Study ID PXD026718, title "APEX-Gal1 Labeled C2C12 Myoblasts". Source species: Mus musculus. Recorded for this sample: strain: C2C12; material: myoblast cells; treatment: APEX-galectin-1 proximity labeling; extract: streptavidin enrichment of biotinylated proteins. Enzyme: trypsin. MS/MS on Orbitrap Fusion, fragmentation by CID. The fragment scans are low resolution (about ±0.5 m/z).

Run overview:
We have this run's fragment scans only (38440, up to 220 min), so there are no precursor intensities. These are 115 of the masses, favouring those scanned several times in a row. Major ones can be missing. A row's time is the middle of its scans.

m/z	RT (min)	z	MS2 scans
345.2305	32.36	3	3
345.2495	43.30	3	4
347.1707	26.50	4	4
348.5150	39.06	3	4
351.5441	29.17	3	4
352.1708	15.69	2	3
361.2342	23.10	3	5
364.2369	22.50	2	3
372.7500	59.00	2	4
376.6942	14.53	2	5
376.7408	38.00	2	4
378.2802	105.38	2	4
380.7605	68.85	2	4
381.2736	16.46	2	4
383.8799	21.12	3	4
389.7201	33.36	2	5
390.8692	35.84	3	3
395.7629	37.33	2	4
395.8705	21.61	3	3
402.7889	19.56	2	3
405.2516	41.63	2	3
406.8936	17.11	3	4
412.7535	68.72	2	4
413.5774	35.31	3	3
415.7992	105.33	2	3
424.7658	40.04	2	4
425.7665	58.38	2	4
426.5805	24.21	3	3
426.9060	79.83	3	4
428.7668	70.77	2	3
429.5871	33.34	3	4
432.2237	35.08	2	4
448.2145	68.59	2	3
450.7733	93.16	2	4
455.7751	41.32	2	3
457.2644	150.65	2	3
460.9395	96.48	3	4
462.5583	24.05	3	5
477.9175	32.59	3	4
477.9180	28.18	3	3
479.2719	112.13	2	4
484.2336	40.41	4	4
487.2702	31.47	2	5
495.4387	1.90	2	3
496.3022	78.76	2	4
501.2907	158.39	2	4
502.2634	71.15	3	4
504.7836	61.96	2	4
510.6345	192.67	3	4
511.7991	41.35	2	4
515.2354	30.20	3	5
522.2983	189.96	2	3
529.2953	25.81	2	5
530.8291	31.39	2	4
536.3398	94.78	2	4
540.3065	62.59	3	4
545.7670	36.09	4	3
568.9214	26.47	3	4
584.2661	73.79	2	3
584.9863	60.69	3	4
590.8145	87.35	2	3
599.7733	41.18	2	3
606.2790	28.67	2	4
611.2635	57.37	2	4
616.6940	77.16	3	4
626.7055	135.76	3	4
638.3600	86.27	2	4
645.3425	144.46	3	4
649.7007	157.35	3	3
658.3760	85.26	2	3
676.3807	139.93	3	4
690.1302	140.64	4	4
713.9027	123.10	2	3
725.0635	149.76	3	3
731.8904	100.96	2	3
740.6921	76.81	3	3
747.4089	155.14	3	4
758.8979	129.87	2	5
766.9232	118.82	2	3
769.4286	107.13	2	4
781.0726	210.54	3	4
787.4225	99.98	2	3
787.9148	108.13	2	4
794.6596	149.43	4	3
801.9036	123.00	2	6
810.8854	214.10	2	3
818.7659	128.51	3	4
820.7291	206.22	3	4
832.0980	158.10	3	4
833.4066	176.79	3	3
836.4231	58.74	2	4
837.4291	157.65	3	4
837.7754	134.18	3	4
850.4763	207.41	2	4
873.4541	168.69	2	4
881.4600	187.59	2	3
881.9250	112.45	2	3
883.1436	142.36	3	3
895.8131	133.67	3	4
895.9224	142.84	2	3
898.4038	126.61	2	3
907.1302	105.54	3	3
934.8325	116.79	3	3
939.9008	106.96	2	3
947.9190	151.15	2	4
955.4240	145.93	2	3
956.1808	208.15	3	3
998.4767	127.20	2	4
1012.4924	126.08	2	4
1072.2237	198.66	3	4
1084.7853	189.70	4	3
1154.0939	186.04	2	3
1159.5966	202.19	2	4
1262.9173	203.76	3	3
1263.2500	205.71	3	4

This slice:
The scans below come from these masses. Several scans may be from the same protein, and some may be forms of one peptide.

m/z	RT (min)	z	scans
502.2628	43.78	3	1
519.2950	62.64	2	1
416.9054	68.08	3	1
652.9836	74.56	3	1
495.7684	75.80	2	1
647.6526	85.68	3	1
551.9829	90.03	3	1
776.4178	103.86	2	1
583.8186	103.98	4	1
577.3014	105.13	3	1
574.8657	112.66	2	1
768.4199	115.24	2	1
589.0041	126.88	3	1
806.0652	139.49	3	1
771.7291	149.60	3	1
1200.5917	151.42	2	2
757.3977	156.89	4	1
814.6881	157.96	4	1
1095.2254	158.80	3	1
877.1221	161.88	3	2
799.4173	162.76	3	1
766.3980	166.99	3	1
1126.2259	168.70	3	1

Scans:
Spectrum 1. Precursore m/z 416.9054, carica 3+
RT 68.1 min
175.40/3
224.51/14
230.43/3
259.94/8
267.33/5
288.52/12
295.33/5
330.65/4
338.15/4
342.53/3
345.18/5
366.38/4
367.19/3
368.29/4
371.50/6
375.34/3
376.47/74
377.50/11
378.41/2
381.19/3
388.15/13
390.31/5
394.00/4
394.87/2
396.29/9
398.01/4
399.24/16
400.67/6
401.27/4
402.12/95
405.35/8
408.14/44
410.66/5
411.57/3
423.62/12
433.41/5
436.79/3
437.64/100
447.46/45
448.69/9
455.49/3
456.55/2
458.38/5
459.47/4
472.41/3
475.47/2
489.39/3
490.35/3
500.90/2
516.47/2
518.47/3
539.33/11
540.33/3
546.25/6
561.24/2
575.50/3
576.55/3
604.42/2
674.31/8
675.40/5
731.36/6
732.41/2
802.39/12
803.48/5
Peptide: M(+15.99)HLYLGAAK(+229.16)
Chance of being right: 85%
Fragment assignments:
437.64 b8²⁺
402.12 b7²⁺
376.47 y1
447.46 y2
224.51 y2²⁺
288.52 y4²⁺
802.39 b7
377.50 y1+i
674.31 b5
731.36 b6
803.48 b7+i
732.41 b6+i
561.24 b4

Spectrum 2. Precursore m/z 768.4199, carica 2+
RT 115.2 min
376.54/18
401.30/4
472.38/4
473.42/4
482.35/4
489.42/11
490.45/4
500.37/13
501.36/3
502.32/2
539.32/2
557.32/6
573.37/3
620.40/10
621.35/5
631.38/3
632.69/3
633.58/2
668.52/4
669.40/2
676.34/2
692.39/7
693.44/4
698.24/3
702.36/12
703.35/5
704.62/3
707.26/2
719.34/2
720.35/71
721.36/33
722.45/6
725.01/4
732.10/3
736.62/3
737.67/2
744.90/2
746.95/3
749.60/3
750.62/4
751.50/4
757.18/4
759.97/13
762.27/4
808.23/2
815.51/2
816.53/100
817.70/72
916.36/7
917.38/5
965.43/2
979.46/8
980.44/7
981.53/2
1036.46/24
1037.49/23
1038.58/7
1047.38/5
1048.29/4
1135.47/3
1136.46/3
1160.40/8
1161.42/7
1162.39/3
Peptide: AAEEVGYPVMIK(+229.16)
Chance of being right: 99%
Fragment assignments:
816.53 y5
720.35 b7
721.36 b7+i
1036.46 y7
376.54 y1
500.37 b5
702.36 b7-H2O or y4-NH3
489.42 y2
620.40 y3
979.46 y6
916.36 b9
557.32 b6
1047.38 b10
917.38 b9+i
1048.29 b10+i
401.30 b4
482.35 b5-H2O
501.36 b5+i
719.34 y4
539.32 b6-H2O

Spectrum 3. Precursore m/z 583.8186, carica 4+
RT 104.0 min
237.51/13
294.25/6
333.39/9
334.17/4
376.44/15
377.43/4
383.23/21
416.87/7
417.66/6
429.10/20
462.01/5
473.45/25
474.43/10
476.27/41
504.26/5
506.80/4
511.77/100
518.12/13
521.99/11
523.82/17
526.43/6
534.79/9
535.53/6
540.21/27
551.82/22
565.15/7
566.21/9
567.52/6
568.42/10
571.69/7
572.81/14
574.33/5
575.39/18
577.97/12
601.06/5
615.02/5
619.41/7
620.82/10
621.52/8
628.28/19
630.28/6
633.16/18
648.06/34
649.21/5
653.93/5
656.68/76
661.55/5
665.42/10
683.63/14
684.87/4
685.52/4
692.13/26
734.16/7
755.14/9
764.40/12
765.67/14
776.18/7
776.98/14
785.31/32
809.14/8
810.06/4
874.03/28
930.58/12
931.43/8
Peptide: RIPVQAVWAGWGHASENPK(+229.16)
Chance of being right: 99%
Fragment assignments:
511.77 b9²⁺
656.68 y10²⁺
476.27 b8²⁺
785.31 y12²⁺
692.13 y11²⁺
473.45 y2
628.28 y9²⁺
633.16 b11²⁺
523.82 y12³⁺
376.44 y1
765.67 b14²⁺
764.40 b7
930.58 b17²⁺
620.82 b17³⁺
665.42 b6
474.43 y2+i
534.79 y8²⁺
333.39 b6²⁺
809.14 b15²⁺
294.25 y3²⁺
661.55 b12²⁺
377.43 y1+i

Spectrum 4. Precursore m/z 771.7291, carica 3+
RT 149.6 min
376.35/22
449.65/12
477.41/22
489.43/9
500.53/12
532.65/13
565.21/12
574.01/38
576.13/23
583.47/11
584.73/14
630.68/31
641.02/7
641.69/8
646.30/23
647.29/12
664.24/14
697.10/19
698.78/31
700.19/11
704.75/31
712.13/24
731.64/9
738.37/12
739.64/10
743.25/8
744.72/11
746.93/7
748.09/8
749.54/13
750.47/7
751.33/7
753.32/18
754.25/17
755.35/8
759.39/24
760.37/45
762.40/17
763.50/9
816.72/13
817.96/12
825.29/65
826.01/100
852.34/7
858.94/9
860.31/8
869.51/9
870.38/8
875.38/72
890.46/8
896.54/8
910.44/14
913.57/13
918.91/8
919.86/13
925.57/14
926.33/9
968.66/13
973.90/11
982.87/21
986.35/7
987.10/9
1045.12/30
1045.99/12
Peptide: SDM(+15.99)NTVLNYIFSHAQVTK(+229.16)
Chance of being right: 99%
Fragment assignments:
875.38 y13²⁺
825.29 y12²⁺
574.01 y8²⁺
630.68 y9²⁺
704.75 y4 or y16³⁺
712.13 y10²⁺
759.39 b7-H2O
646.30 b6-H2O
376.35 y1
477.41 y2
982.87 y15²⁺
664.24 b6
925.57 y14²⁺
500.53 y7²⁺
565.21 b5
647.29 b6-H2O+i
869.51 b15²⁺
918.91 b16²⁺

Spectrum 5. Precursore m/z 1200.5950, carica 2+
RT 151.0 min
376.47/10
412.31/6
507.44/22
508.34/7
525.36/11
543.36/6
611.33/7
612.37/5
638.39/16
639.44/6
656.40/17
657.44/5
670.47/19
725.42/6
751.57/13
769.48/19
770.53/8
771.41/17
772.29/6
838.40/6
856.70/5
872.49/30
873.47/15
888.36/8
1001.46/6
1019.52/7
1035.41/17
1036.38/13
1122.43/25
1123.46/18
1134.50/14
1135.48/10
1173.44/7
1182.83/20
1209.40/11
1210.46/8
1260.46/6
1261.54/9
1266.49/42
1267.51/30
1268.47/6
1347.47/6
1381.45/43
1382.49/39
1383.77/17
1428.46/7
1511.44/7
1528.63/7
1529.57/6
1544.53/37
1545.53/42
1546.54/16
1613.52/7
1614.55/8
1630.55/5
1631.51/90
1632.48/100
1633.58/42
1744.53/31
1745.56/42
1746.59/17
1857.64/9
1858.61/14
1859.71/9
Peptide: LSDGGLLLSYDGSSYTTYMK(+229.16)
Chance of being right: 99%
Fragment assignments:
1632.48 y12+i
1631.51 y12
1381.45 y10
1266.49 y9
1545.53 y11+i
1382.49 y10+i
1544.53 y11
1744.53 y13
1267.51 y9+i
872.49 y5
1122.43 y7
507.44 y2
670.47 y3
769.48 b8
1123.46 y7+i
1035.41 y6
771.41 y4
656.40 b7
638.39 b7-H2O
873.47 y5+i
1134.50 b11
1036.38 y6+i
525.36 b6-H2O
1209.40 y8
1135.48 b11+i
1857.64 y14
770.53 b8+i
1210.46 y8+i
1613.52 y12-H2O
1019.52 b10
508.34 y2+i
1173.44 b12-H2O
1528.63 b15
1260.46 b13-H2O
838.40 b9-H2O
1347.47 b14-H2O
1001.46 b10-H2O
772.29 y4+i
543.36 b6
412.31 b5-H2O
1529.57 b15+i
639.44 b7-H2O+i
657.44 b7+i

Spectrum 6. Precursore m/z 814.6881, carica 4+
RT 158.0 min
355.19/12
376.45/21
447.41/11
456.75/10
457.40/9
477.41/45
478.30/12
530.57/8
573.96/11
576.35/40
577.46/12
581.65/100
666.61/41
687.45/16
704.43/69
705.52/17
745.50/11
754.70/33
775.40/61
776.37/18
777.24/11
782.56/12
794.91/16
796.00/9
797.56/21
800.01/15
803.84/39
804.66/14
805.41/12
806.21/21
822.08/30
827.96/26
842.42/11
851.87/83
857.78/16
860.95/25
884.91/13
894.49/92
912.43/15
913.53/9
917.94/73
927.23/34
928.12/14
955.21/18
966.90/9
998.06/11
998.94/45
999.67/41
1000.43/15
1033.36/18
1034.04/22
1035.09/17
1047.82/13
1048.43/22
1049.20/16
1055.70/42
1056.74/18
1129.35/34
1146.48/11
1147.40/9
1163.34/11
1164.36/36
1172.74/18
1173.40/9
Against scan 4, the neutral mass is about 942.56 Da heavier. The peaks in common include that scan's y1, y2 and y8²⁺.
Peptide: (+229.16)-EENK(+229.16)SDMNTVLNYIFSHAQVTK(+229.16)
Chance of being right: 99%
Fragment assignments:
581.65 b6²⁺
894.49 b19³⁺ or y6-H2O
917.94 b12²⁺
704.43 y4
775.40 y5
998.94 b13²⁺
477.41 y2
1055.70 b14²⁺
999.67 y7
576.35 y3
803.84 b10²⁺
927.23 b20³⁺
1129.35 b15²⁺
754.70 b9²⁺
860.95 b11²⁺
1048.43 y16²⁺
376.45 y1
776.37 y5+i
1172.74 b16²⁺
705.52 y4+i
687.45 y4-NH3
912.43 y6
478.30 y2+i
577.46 y3+i
573.96 y8²⁺
1146.48 y8
1147.40 y8+i
913.53 y6+i

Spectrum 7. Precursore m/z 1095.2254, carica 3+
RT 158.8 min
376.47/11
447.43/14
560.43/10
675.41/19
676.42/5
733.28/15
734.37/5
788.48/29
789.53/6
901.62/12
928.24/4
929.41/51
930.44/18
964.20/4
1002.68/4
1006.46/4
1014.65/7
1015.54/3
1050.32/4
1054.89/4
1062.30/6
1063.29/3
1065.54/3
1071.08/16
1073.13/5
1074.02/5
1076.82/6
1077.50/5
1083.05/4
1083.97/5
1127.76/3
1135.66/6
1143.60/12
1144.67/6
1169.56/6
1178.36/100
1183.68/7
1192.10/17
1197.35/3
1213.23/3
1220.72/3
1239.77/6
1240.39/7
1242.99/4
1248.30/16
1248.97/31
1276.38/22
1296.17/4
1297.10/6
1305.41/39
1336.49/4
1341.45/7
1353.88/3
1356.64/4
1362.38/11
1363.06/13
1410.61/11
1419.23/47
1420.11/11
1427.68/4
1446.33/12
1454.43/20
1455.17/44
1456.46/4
Peptide: M(+15.99)ADHYVPVPGGPNNNNYANVELILDIAK(+229.16)
Chance of being right: 99%
Fragment assignments:
1178.36 y20²⁺
929.41 b8
1419.23 b26²⁺
1455.17 b27²⁺
1305.41 b24²⁺
1248.97 b23²⁺
788.48 y5
1276.38 y22²⁺
675.41 y4
930.44 b8+i
1192.10 b22²⁺
1071.08 b20²⁺
733.28 b6 or b14²⁺
447.43 y2
1363.06 b25²⁺
901.62 y6
1143.60 y8
1410.61 b26-NH3²⁺ or b26-H2O²⁺
560.43 y3
1014.65 y7
789.53 y5+i
1144.67 y8+i
1135.66 b21²⁺
1296.17 b24-H2O²⁺
1015.54 y7+i
1065.54 b10-H2O

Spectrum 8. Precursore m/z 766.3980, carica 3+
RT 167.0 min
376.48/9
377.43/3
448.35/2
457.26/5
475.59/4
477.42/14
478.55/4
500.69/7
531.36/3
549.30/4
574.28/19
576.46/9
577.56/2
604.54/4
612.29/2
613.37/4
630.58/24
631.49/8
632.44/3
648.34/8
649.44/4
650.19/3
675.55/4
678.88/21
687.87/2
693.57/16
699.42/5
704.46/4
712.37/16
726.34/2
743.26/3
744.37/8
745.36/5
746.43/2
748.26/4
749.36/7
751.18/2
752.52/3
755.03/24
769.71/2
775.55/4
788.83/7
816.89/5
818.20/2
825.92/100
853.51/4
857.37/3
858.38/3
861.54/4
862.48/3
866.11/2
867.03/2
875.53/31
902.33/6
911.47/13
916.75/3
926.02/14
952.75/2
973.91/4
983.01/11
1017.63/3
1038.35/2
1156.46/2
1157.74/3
Compared with scan 4, the neutral mass is about 15.99 Da lighter. The peaks in common include scan 4's y1, y2, y9²⁺, y10²⁺, y14²⁺ and y15²⁺. Moved by the same mass, divided by the ion's charge: scan 4's b5 to 549.30, b6 to 648.34, b15²⁺ to 861.54.
Peptide: SDMNTVLNYIFSHAQVTK(+229.16)
Chance of being right: 99%
Fragment assignments:
825.92 y12²⁺
630.58 y9²⁺
712.37 y10²⁺
693.57 b12²⁺
477.42 y2
926.02 y14²⁺
983.01 y15²⁺
376.48 y1
576.46 y3
648.34 b6
744.37 b7-NH3
861.54 b15²⁺
704.46 y4
478.55 y2+i
549.30 b5
649.44 b6+i
775.55 y5
531.36 b5-H2O
377.43 y1+i
577.56 y3+i

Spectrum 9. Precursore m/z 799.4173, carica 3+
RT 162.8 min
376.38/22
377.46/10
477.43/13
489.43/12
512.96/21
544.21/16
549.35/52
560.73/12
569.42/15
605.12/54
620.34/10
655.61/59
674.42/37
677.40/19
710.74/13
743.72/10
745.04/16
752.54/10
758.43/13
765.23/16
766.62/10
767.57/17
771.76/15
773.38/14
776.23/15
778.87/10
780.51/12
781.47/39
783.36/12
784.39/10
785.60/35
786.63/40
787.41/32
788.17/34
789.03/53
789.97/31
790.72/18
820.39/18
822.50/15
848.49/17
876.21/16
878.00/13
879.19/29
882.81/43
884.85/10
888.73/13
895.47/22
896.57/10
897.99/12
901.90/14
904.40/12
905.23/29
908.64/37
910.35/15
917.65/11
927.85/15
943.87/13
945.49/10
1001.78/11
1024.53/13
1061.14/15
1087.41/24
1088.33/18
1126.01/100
Peptide: (+229.16)-IIEEAPAAIATPAVFEHMEQ
Chance of being right: 90%
Fragment assignments:
1126.01 b19²⁺
655.61 b11²⁺
605.12 b10²⁺
789.03 b14²⁺
882.81 b6
785.60 b5
1087.41 y9
820.39 y6
1088.33 y9+i
767.57 b5-H2O
544.21 y4
1061.14 b18²⁺
1024.53 b8

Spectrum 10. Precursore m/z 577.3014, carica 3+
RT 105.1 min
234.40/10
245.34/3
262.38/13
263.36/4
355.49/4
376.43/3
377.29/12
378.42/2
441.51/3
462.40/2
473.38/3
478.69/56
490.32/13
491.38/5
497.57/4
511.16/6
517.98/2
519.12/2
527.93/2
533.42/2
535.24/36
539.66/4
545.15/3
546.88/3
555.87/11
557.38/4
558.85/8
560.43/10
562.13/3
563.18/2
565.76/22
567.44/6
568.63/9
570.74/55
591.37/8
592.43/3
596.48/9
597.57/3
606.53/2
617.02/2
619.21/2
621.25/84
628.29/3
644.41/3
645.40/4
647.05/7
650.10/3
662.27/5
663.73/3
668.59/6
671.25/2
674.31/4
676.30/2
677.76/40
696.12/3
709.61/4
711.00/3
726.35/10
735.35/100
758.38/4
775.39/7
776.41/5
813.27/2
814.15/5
Peptide: NFDLTAIPC(+57.02)ANHK(+229.16)
Chance of being right: 99%
Fragment assignments:
735.35 y11²⁺
621.25 y9²⁺
478.69 y6²⁺
570.74 y8²⁺
677.76 y10²⁺ or b12²⁺
535.24 y7²⁺
490.32 b4
262.38 b2
377.29 b3
234.40 a2
591.37 b5
775.39 b7
491.38 b4+i
662.27 b6
776.41 b7+i
592.43 b5+i
376.43 y1
378.42 b3+i

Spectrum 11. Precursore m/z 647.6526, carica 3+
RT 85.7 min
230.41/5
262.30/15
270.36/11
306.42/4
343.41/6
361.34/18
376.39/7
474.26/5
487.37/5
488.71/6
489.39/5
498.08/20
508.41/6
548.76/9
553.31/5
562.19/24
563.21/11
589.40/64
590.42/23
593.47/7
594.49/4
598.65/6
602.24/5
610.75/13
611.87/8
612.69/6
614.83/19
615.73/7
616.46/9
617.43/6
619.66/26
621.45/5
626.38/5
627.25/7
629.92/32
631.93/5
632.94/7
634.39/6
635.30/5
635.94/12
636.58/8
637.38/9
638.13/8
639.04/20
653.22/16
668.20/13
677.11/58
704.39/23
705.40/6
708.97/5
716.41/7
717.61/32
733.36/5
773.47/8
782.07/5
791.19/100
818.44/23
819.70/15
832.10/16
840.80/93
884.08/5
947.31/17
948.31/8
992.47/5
Peptide: TC(+57.02)VFEK(+229.16)ENDPSVMR
Chance of being right: 99%
Fragment assignments:
791.19 y11²⁺
840.80 y12²⁺
589.40 y5
677.11 b9²⁺
717.61 y10²⁺
619.66 b8²⁺
562.19 b7²⁺
818.44 y7 or b12²⁺
590.42 y5+i
704.39 y6
498.08 b6²⁺
361.34 b3
947.31 y8
653.22 y9²⁺
262.30 b2
637.38 b5
948.31 y8+i
508.41 b4
705.40 y6+i
884.08 b13²⁺

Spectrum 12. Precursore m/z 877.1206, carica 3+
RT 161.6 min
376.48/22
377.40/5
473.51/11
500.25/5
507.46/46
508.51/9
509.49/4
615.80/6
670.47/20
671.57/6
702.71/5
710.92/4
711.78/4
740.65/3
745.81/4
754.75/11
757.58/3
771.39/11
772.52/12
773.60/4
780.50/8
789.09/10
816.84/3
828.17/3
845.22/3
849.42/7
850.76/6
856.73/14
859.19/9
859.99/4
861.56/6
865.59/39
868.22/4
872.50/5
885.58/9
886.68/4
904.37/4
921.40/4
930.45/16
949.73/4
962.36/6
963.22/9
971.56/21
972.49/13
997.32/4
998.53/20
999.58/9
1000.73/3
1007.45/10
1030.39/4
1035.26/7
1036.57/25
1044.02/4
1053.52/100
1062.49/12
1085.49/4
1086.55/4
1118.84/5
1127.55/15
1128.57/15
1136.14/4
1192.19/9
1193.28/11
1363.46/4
Against scan 5, the neutral mass is about 229.16 Da heavier. Shared peaks include scan 5's y2, y3, y4 and y5. Shifted by that mass: scan 5's b6 to 772.52, b7 to 885.58, b8 to 998.53.
Peptide: (+229.16)-LSDGGLLLSYDGSSYTTYMK(+229.16)
Chance of being right: 99%
Fragment assignments:
507.46 y2
376.48 y1
971.56 b17-H2O²⁺
670.47 y3
998.53 b8
930.45 b16²⁺
1127.55 b19²⁺
1062.49 b18²⁺
772.52 b6
754.75 b13²⁺
771.39 y4
789.09 b14-H2O²⁺
999.58 b8+i
508.51 y2+i
885.58 b7
671.57 y3+i
872.50 y5
377.40 y1+i
773.60 b6+i
886.68 b7+i
710.92 b12²⁺

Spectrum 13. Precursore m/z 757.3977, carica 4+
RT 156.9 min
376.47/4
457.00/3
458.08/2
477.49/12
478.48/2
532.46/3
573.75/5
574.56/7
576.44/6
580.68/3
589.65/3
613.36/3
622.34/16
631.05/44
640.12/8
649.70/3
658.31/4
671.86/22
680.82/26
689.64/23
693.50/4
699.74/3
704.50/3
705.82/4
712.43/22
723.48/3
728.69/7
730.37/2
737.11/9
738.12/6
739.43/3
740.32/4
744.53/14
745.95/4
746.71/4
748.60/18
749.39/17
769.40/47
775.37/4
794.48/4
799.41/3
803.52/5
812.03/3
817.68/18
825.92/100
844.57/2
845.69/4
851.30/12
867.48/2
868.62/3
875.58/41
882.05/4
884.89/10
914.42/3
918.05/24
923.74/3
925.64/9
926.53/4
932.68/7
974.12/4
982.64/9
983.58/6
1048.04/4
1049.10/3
Relative to scan 6, the neutral mass is about 229.16 Da lighter. The peaks in common include that scan's y1, y2, y3 and y4. Shifted by that mass, divided by the ion's charge: scan 6's b9²⁺ to 640.12, b10²⁺ to 689.64.
Peptide: EENK(+229.16)SDMNTVLNYIFSHAQVTK(+229.16)
Chance of being right: 99%
Fragment assignments:
825.92 y12²⁺
769.40 y11²⁺
689.64 b10²⁺
817.68 b5
477.49 y2
884.89 b13²⁺ or b21³⁺
982.64 y15²⁺ or y7-NH3
925.64 y14²⁺
737.11 b11-H2O²⁺
640.12 b9²⁺
932.68 b6
576.44 y3
376.47 y1
704.50 y4
478.48 y2+i

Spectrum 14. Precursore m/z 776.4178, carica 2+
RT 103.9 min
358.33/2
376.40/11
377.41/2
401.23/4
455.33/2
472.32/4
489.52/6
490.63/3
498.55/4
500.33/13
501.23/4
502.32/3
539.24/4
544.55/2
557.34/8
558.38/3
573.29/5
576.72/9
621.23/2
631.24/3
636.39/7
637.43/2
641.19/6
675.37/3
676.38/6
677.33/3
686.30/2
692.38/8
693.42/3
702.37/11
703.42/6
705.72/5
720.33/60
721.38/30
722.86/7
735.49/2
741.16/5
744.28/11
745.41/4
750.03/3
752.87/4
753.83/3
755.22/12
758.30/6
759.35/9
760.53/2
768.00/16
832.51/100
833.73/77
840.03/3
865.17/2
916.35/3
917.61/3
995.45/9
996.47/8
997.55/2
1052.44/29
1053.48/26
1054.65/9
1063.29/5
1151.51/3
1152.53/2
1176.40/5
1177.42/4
Against scan 2, this peptide measures about 16.00 Da heavier. The peaks in common include scan 2's b4, b5, b6, b7, b9, y1 and y2. Shifted by that mass: scan 2's y3 to 636.39, y4 to 735.49, y5 to 832.51, y6 to 995.45, y7 to 1052.44.
Peptide: AAEEVGYPVM(+15.99)IK(+229.16)
Chance of being right: 99%
Fragment assignments:
832.51 y5
720.33 b7
721.38 b7+i
1052.44 y7
500.33 b5
702.37 b7-H2O
376.40 y1
576.72 y8²⁺
995.45 y6
692.38 a7
557.34 b6
636.39 y3
489.52 y2
703.42 b7-H2O+i
401.23 b4
539.24 b6-H2O
501.23 b5+i
916.35 b9
558.38 b6+i
735.49 y4
377.41 y1+i
358.33 y1-H2O
637.43 y3+i

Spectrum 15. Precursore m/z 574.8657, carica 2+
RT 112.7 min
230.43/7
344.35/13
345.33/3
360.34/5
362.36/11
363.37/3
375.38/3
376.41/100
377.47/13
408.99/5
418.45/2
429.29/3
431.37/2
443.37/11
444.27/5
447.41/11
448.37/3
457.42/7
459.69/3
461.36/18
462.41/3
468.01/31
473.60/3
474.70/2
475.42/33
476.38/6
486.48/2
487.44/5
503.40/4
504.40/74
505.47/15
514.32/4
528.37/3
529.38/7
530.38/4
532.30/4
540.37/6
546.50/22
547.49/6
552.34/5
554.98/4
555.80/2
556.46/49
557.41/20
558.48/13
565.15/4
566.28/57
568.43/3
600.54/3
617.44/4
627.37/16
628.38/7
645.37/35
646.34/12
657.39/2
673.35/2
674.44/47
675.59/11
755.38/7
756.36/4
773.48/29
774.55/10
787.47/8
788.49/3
Peptide: LTFLVAQK(+229.16)
Chance of being right: 95%
Fragment assignments:
376.41 y1
504.40 y2
566.28 p-H2O²⁺
556.46 b5-H2O
674.44 y4
645.37 b6
475.42 b4
468.01 y6²⁺
773.48 b7
627.37 b6-H2O
505.47 y2+i
377.47 y1+i
344.35 b3-H2O
646.34 b6+i
675.59 y4+i
362.36 b3
774.55 b7+i
787.47 y5
628.38 b6-H2O+i
476.38 b4+i
487.44 y2-NH3
363.37 b3+i
788.49 y5+i

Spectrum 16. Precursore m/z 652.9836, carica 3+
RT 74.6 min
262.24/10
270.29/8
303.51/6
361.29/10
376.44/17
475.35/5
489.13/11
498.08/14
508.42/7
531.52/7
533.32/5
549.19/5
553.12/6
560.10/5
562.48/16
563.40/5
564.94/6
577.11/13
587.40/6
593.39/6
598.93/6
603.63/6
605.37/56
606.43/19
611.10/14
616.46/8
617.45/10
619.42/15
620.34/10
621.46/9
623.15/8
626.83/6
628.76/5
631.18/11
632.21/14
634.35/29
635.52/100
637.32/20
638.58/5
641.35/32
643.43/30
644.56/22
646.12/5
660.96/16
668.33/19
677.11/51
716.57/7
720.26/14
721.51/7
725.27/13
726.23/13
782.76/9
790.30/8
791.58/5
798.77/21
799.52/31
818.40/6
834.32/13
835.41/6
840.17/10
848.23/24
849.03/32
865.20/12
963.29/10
Against scan 11, this peptide measures about 15.99 Da heavier. The peaks in common include scan 11's b2, b3, b5, b6²⁺, b7²⁺ and b9²⁺. Shifted by that mass, divided by the ion's charge: scan 11's y5 to 605.37, y6 to 720.26, y8 to 963.29, y9²⁺ to 660.96, y11²⁺ to 798.77.
Peptide: TC(+57.02)VFEK(+229.16)ENDPSVM(+15.99)R
Chance of being right: 95%
Fragment assignments:
605.37 y5
677.11 b9²⁺
798.77 y11²⁺
637.32 b5
606.43 y5+i
562.48 b7²⁺
660.96 y9²⁺
619.42 b8²⁺ or y13³⁺
720.26 y6
498.08 b6²⁺
834.32 y7
725.27 y10²⁺ or b10²⁺
262.24 b2
361.29 b3
963.29 y8
835.41 y7+i
818.40 b12²⁺

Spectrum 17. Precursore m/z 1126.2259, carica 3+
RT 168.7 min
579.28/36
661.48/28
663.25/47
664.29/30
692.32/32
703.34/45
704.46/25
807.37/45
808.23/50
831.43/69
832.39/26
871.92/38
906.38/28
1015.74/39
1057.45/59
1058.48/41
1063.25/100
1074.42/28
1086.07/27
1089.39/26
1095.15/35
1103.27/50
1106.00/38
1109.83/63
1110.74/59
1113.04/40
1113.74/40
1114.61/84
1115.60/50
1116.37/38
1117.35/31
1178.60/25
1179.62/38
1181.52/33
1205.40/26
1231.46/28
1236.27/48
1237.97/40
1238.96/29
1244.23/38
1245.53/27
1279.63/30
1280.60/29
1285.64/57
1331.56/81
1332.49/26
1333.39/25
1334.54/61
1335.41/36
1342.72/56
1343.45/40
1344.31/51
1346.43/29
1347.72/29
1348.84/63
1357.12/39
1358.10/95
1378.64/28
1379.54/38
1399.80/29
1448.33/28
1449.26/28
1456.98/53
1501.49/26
Peptide: (+229.16)-EGSLSPASVSSDTLSDLGISGLQDGLAFHMR
Chance of being right: 70%
Fragment assignments:
1331.56 y12
831.43 y7
1057.45 b9
808.23 y15²⁺
703.34 b5
1058.48 b9+i
1346.43 b12
661.48 y5
1074.42 y9
1231.46 b11
1501.49 y14 or y30-NH3²⁺
1332.49 y12+i
832.39 y7+i
704.46 b5+i

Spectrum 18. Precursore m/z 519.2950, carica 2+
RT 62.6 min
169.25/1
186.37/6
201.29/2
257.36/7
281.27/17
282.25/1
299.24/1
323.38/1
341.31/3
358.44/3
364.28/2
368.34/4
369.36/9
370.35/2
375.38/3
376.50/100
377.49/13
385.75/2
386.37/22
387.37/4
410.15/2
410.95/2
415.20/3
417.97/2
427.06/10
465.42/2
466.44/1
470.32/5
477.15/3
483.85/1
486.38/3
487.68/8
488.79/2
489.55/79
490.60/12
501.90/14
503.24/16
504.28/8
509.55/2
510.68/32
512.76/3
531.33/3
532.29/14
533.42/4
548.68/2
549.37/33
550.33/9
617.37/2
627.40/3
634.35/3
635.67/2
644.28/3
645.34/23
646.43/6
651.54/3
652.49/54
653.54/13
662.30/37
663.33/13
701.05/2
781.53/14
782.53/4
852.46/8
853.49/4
Peptide: ANAEYIK(+229.16)
Chance of being right: 99%
Fragment assignments:
376.50 y1
489.55 y2
652.49 y3
662.30 b6
549.37 b5
510.68 p-H2O²⁺
645.34 b6-NH3
386.37 b4
532.29 b5-NH3
781.53 y4
663.33 b6+i
653.54 y3+i
377.49 y1+i
490.60 y2+i
427.06 y5²⁺
550.33 b5+i
369.36 b4-NH3
852.46 y5
257.36 b3
646.43 b6-NH3+i
186.37 b2
782.53 y4+i
533.42 b5-NH3+i
368.34 b4-H2O
853.49 y5+i
387.37 b4+i
531.33 b5-H2O
644.28 b6-H2O
635.67 y3-NH3
370.35 b4-NH3+i

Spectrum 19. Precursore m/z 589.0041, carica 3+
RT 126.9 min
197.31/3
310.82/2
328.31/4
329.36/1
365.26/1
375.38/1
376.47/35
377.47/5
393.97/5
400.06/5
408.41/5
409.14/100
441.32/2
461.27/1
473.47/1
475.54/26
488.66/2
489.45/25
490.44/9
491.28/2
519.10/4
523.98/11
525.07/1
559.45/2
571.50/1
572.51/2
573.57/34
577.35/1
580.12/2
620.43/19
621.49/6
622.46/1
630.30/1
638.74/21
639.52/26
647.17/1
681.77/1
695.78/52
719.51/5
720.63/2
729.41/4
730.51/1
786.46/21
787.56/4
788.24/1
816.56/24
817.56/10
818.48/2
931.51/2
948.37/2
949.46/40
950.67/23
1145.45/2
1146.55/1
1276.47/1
Against scan 2, the neutral mass is about 229.17 Da heavier. Recurring here: scan 2's y1, y2, y3, y4 and y5. Moved by the same mass: scan 2's b5 to 729.41, b6 to 786.46, b7 to 949.46.
Peptide: (+229.16)-AAEEVGYPVMIK(+229.16)
Chance of being right: 99%
Fragment assignments:
409.14 y5²⁺
695.78 b11²⁺
949.46 b7
376.47 y1
573.57 b9²⁺
475.54 b7²⁺
489.45 y2
816.56 y5
638.74 b10²⁺
786.46 b6
620.43 y3
523.98 b8²⁺
817.56 y5+i
621.49 y3+i
393.97 b6²⁺
719.51 y4
377.47 y1+i
787.56 b6+i
729.41 b5
519.10 y7²⁺
720.63 y4+i
730.51 b5+i

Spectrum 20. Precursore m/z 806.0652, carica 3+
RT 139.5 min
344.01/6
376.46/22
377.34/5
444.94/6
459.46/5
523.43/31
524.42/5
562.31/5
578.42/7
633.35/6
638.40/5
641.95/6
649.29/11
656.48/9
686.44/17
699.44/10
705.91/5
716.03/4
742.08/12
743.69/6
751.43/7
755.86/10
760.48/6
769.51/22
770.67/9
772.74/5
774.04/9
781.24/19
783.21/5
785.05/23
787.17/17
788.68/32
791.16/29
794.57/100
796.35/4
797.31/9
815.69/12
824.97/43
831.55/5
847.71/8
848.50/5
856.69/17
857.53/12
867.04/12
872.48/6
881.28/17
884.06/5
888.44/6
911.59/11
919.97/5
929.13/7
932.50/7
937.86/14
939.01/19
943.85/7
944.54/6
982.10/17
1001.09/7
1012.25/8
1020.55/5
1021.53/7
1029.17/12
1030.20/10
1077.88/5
Compared with scan 5, this peptide measures about 16.00 Da heavier. The peaks in common include that scan's b7 and b8. Shifted by that mass: that scan's y2 to 523.43, y3 to 686.44, y5 to 888.44.
Peptide: LSDGGLLLSYDGSSYTTYM(+15.99)K(+229.16)
Chance of being right: 99%
Fragment assignments:
523.43 y2
769.51 b8
376.46 y1
781.24 y11²⁺
686.44 y3
856.69 b9
881.28 y13²⁺
937.86 y14²⁺
815.69 b16²⁺ or y12-H2O²⁺
857.53 b9+i
699.44 y10²⁺
770.67 b8+i
656.48 b7
751.43 b8-H2O
888.44 y5
524.42 y2+i
638.40 b7-H2O
377.34 y1+i

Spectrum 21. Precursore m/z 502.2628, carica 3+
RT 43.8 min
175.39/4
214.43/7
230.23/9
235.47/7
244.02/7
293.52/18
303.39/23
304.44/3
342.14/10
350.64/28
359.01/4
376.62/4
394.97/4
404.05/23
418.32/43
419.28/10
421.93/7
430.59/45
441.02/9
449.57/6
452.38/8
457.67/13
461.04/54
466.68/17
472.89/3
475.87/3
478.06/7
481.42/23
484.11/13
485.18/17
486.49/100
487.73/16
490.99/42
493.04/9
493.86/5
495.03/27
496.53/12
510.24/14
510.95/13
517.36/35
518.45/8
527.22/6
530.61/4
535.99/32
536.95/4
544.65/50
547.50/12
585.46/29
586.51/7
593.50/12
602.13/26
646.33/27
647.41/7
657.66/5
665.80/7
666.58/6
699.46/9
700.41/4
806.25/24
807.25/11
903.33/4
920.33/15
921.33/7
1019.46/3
Peptide: K(+229.16)QVNC(+57.02)EVDQR
Chance of being right: 95%
Fragment assignments:
486.49 b2
461.04 y7²⁺
544.65 b7²⁺
430.59 b5²⁺
418.32 y3
517.36 y4
585.46 b3
350.64 b4²⁺
495.03 b6²⁺
646.33 y5
602.13 b8²⁺
806.25 y6
404.05 y6²⁺
303.39 y2
293.52 b3²⁺
920.33 y7
510.24 y8²⁺
496.53 p-H2O³⁺
807.25 y6+i
419.28 y3+i
699.46 b4
518.45 y4+i
921.33 y7+i
647.41 y5+i
586.51 b3+i
700.41 b4+i
1019.46 y8

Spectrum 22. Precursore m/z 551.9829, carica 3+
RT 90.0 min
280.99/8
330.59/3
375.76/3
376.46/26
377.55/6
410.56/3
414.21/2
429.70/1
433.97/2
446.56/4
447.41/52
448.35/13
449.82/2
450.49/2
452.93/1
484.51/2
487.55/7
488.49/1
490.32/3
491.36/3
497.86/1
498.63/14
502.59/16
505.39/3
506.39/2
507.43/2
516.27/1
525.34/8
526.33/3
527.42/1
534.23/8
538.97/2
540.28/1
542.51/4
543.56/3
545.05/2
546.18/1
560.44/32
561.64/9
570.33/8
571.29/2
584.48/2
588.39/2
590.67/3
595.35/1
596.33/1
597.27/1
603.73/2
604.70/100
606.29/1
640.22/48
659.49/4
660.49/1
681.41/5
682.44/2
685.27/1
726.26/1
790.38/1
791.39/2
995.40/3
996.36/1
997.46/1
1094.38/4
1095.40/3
Peptide: RPGAALDPGC(+57.02)VIAK(+229.16)
Chance of being right: 99%
Fragment assignments:
604.70 b12²⁺
447.41 y2
640.22 b13²⁺
560.44 y3
376.46 y1
498.63 b10²⁺
448.35 y2+i
561.64 y3+i
280.99 y3²⁺
487.55 y7²⁺
377.55 y1+i
681.41 b7
542.51 y3-H2O
659.49 y4
995.40 b10
682.44 b7+i
996.36 b10+i
660.49 y4+i

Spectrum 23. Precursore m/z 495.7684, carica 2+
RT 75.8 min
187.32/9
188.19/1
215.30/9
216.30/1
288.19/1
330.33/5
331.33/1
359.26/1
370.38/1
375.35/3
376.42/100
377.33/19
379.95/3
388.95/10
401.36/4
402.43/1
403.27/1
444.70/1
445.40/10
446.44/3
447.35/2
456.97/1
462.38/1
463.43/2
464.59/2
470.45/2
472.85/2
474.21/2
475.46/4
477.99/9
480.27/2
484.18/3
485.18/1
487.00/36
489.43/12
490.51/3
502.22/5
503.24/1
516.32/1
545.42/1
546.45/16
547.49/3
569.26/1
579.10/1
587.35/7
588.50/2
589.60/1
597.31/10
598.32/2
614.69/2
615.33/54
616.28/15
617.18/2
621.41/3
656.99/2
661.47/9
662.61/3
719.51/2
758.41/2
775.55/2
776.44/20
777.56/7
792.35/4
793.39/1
Peptide: DVDDGLK(+229.16)
Chance of being right: 98%
Fragment assignments:
376.42 y1
615.33 b6
487.00 p-H2O²⁺
776.44 y5
377.33 y1+i
546.45 y3
616.28 b6+i
489.43 y2
388.95 y5²⁺
597.31 b6-H2O
661.47 y4
215.30 b2
777.56 y5+i
587.35 a6
330.33 b3
502.22 b5
484.18 b5-H2O
547.49 y3+i
662.61 y4+i
490.51 y2+i
485.18 b5-H2O+i
503.24 b5+i

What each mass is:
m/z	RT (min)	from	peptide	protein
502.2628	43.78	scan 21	K(+229.16)QVNC(+57.02)EVDQR	Acaca
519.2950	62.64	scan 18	ANAEYIK(+229.16)	Acaca (or a close relative)
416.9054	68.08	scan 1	M(+15.99)HLYLGAAK(+229.16)	Acaca (or a close relative)
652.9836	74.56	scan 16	TC(+57.02)VFEK(+229.16)ENDPSVM(+15.99)R	Acaca
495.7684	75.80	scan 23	DVDDGLK(+229.16)	Acaca
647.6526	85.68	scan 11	TC(+57.02)VFEK(+229.16)ENDPSVMR	Acaca
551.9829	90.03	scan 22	RPGAALDPGC(+57.02)VIAK(+229.16)	Acaca
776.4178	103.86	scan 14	AAEEVGYPVM(+15.99)IK(+229.16)	Acaca
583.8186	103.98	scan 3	RIPVQAVWAGWGHASENPK(+229.16)	Acaca (or a close relative)
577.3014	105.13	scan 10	NFDLTAIPC(+57.02)ANHK(+229.16)	Acaca
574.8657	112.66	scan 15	LTFLVAQK(+229.16)	Acaca
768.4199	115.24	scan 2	AAEEVGYPVMIK(+229.16)	Acaca
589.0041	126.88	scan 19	(+229.16)-AAEEVGYPVMIK(+229.16)	Acaca
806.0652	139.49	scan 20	LSDGGLLLSYDGSSYTTYM(+15.99)K(+229.16)	Acaca
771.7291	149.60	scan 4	SDM(+15.99)NTVLNYIFSHAQVTK(+229.16)	Acaca
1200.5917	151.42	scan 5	LSDGGLLLSYDGSSYTTYMK(+229.16)	Acaca
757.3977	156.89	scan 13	EENK(+229.16)SDMNTVLNYIFSHAQVTK(+229.16)	Acaca
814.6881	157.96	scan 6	(+229.16)-EENK(+229.16)SDMNTVLNYIFSHAQVTK(+229.16)	Acaca
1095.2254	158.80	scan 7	M(+15.99)ADHYVPVPGGPNNNNYANVELILDIAK(+229.16)	Acaca
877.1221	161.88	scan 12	(+229.16)-LSDGGLLLSYDGSSYTTYMK(+229.16)	Acaca
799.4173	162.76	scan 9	(+229.16)-IIEEAPAAIATPAVFEHMEQ	Acaca
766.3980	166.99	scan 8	SDMNTVLNYIFSHAQVTK(+229.16)	Acaca
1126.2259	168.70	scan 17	(+229.16)-EGSLSPASVSSDTLSDLGISGLQDGLAFHMR (uncertain)	Acaca, if the peptide is right

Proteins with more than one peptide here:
- Scans 1, 2, 3, 4, 5, 6, 7, 8, 9, 10, 11, 12, 13, 14, 15, 16, 18, 19, 20, 21, 22 and 23: 15 peptides of Acetyl-CoA carboxylase 1 (Acaca, Q5SWU9). These scans cover residues 163-216, 292-310, 386-405, 708-727, 741-754, 803-816, 1014-1035, 1326-1333, 1337-1346 and 1387-1408 of its 2345 residues. 3 of the peptides could also come from a close relative. Scan 17 may belong here too.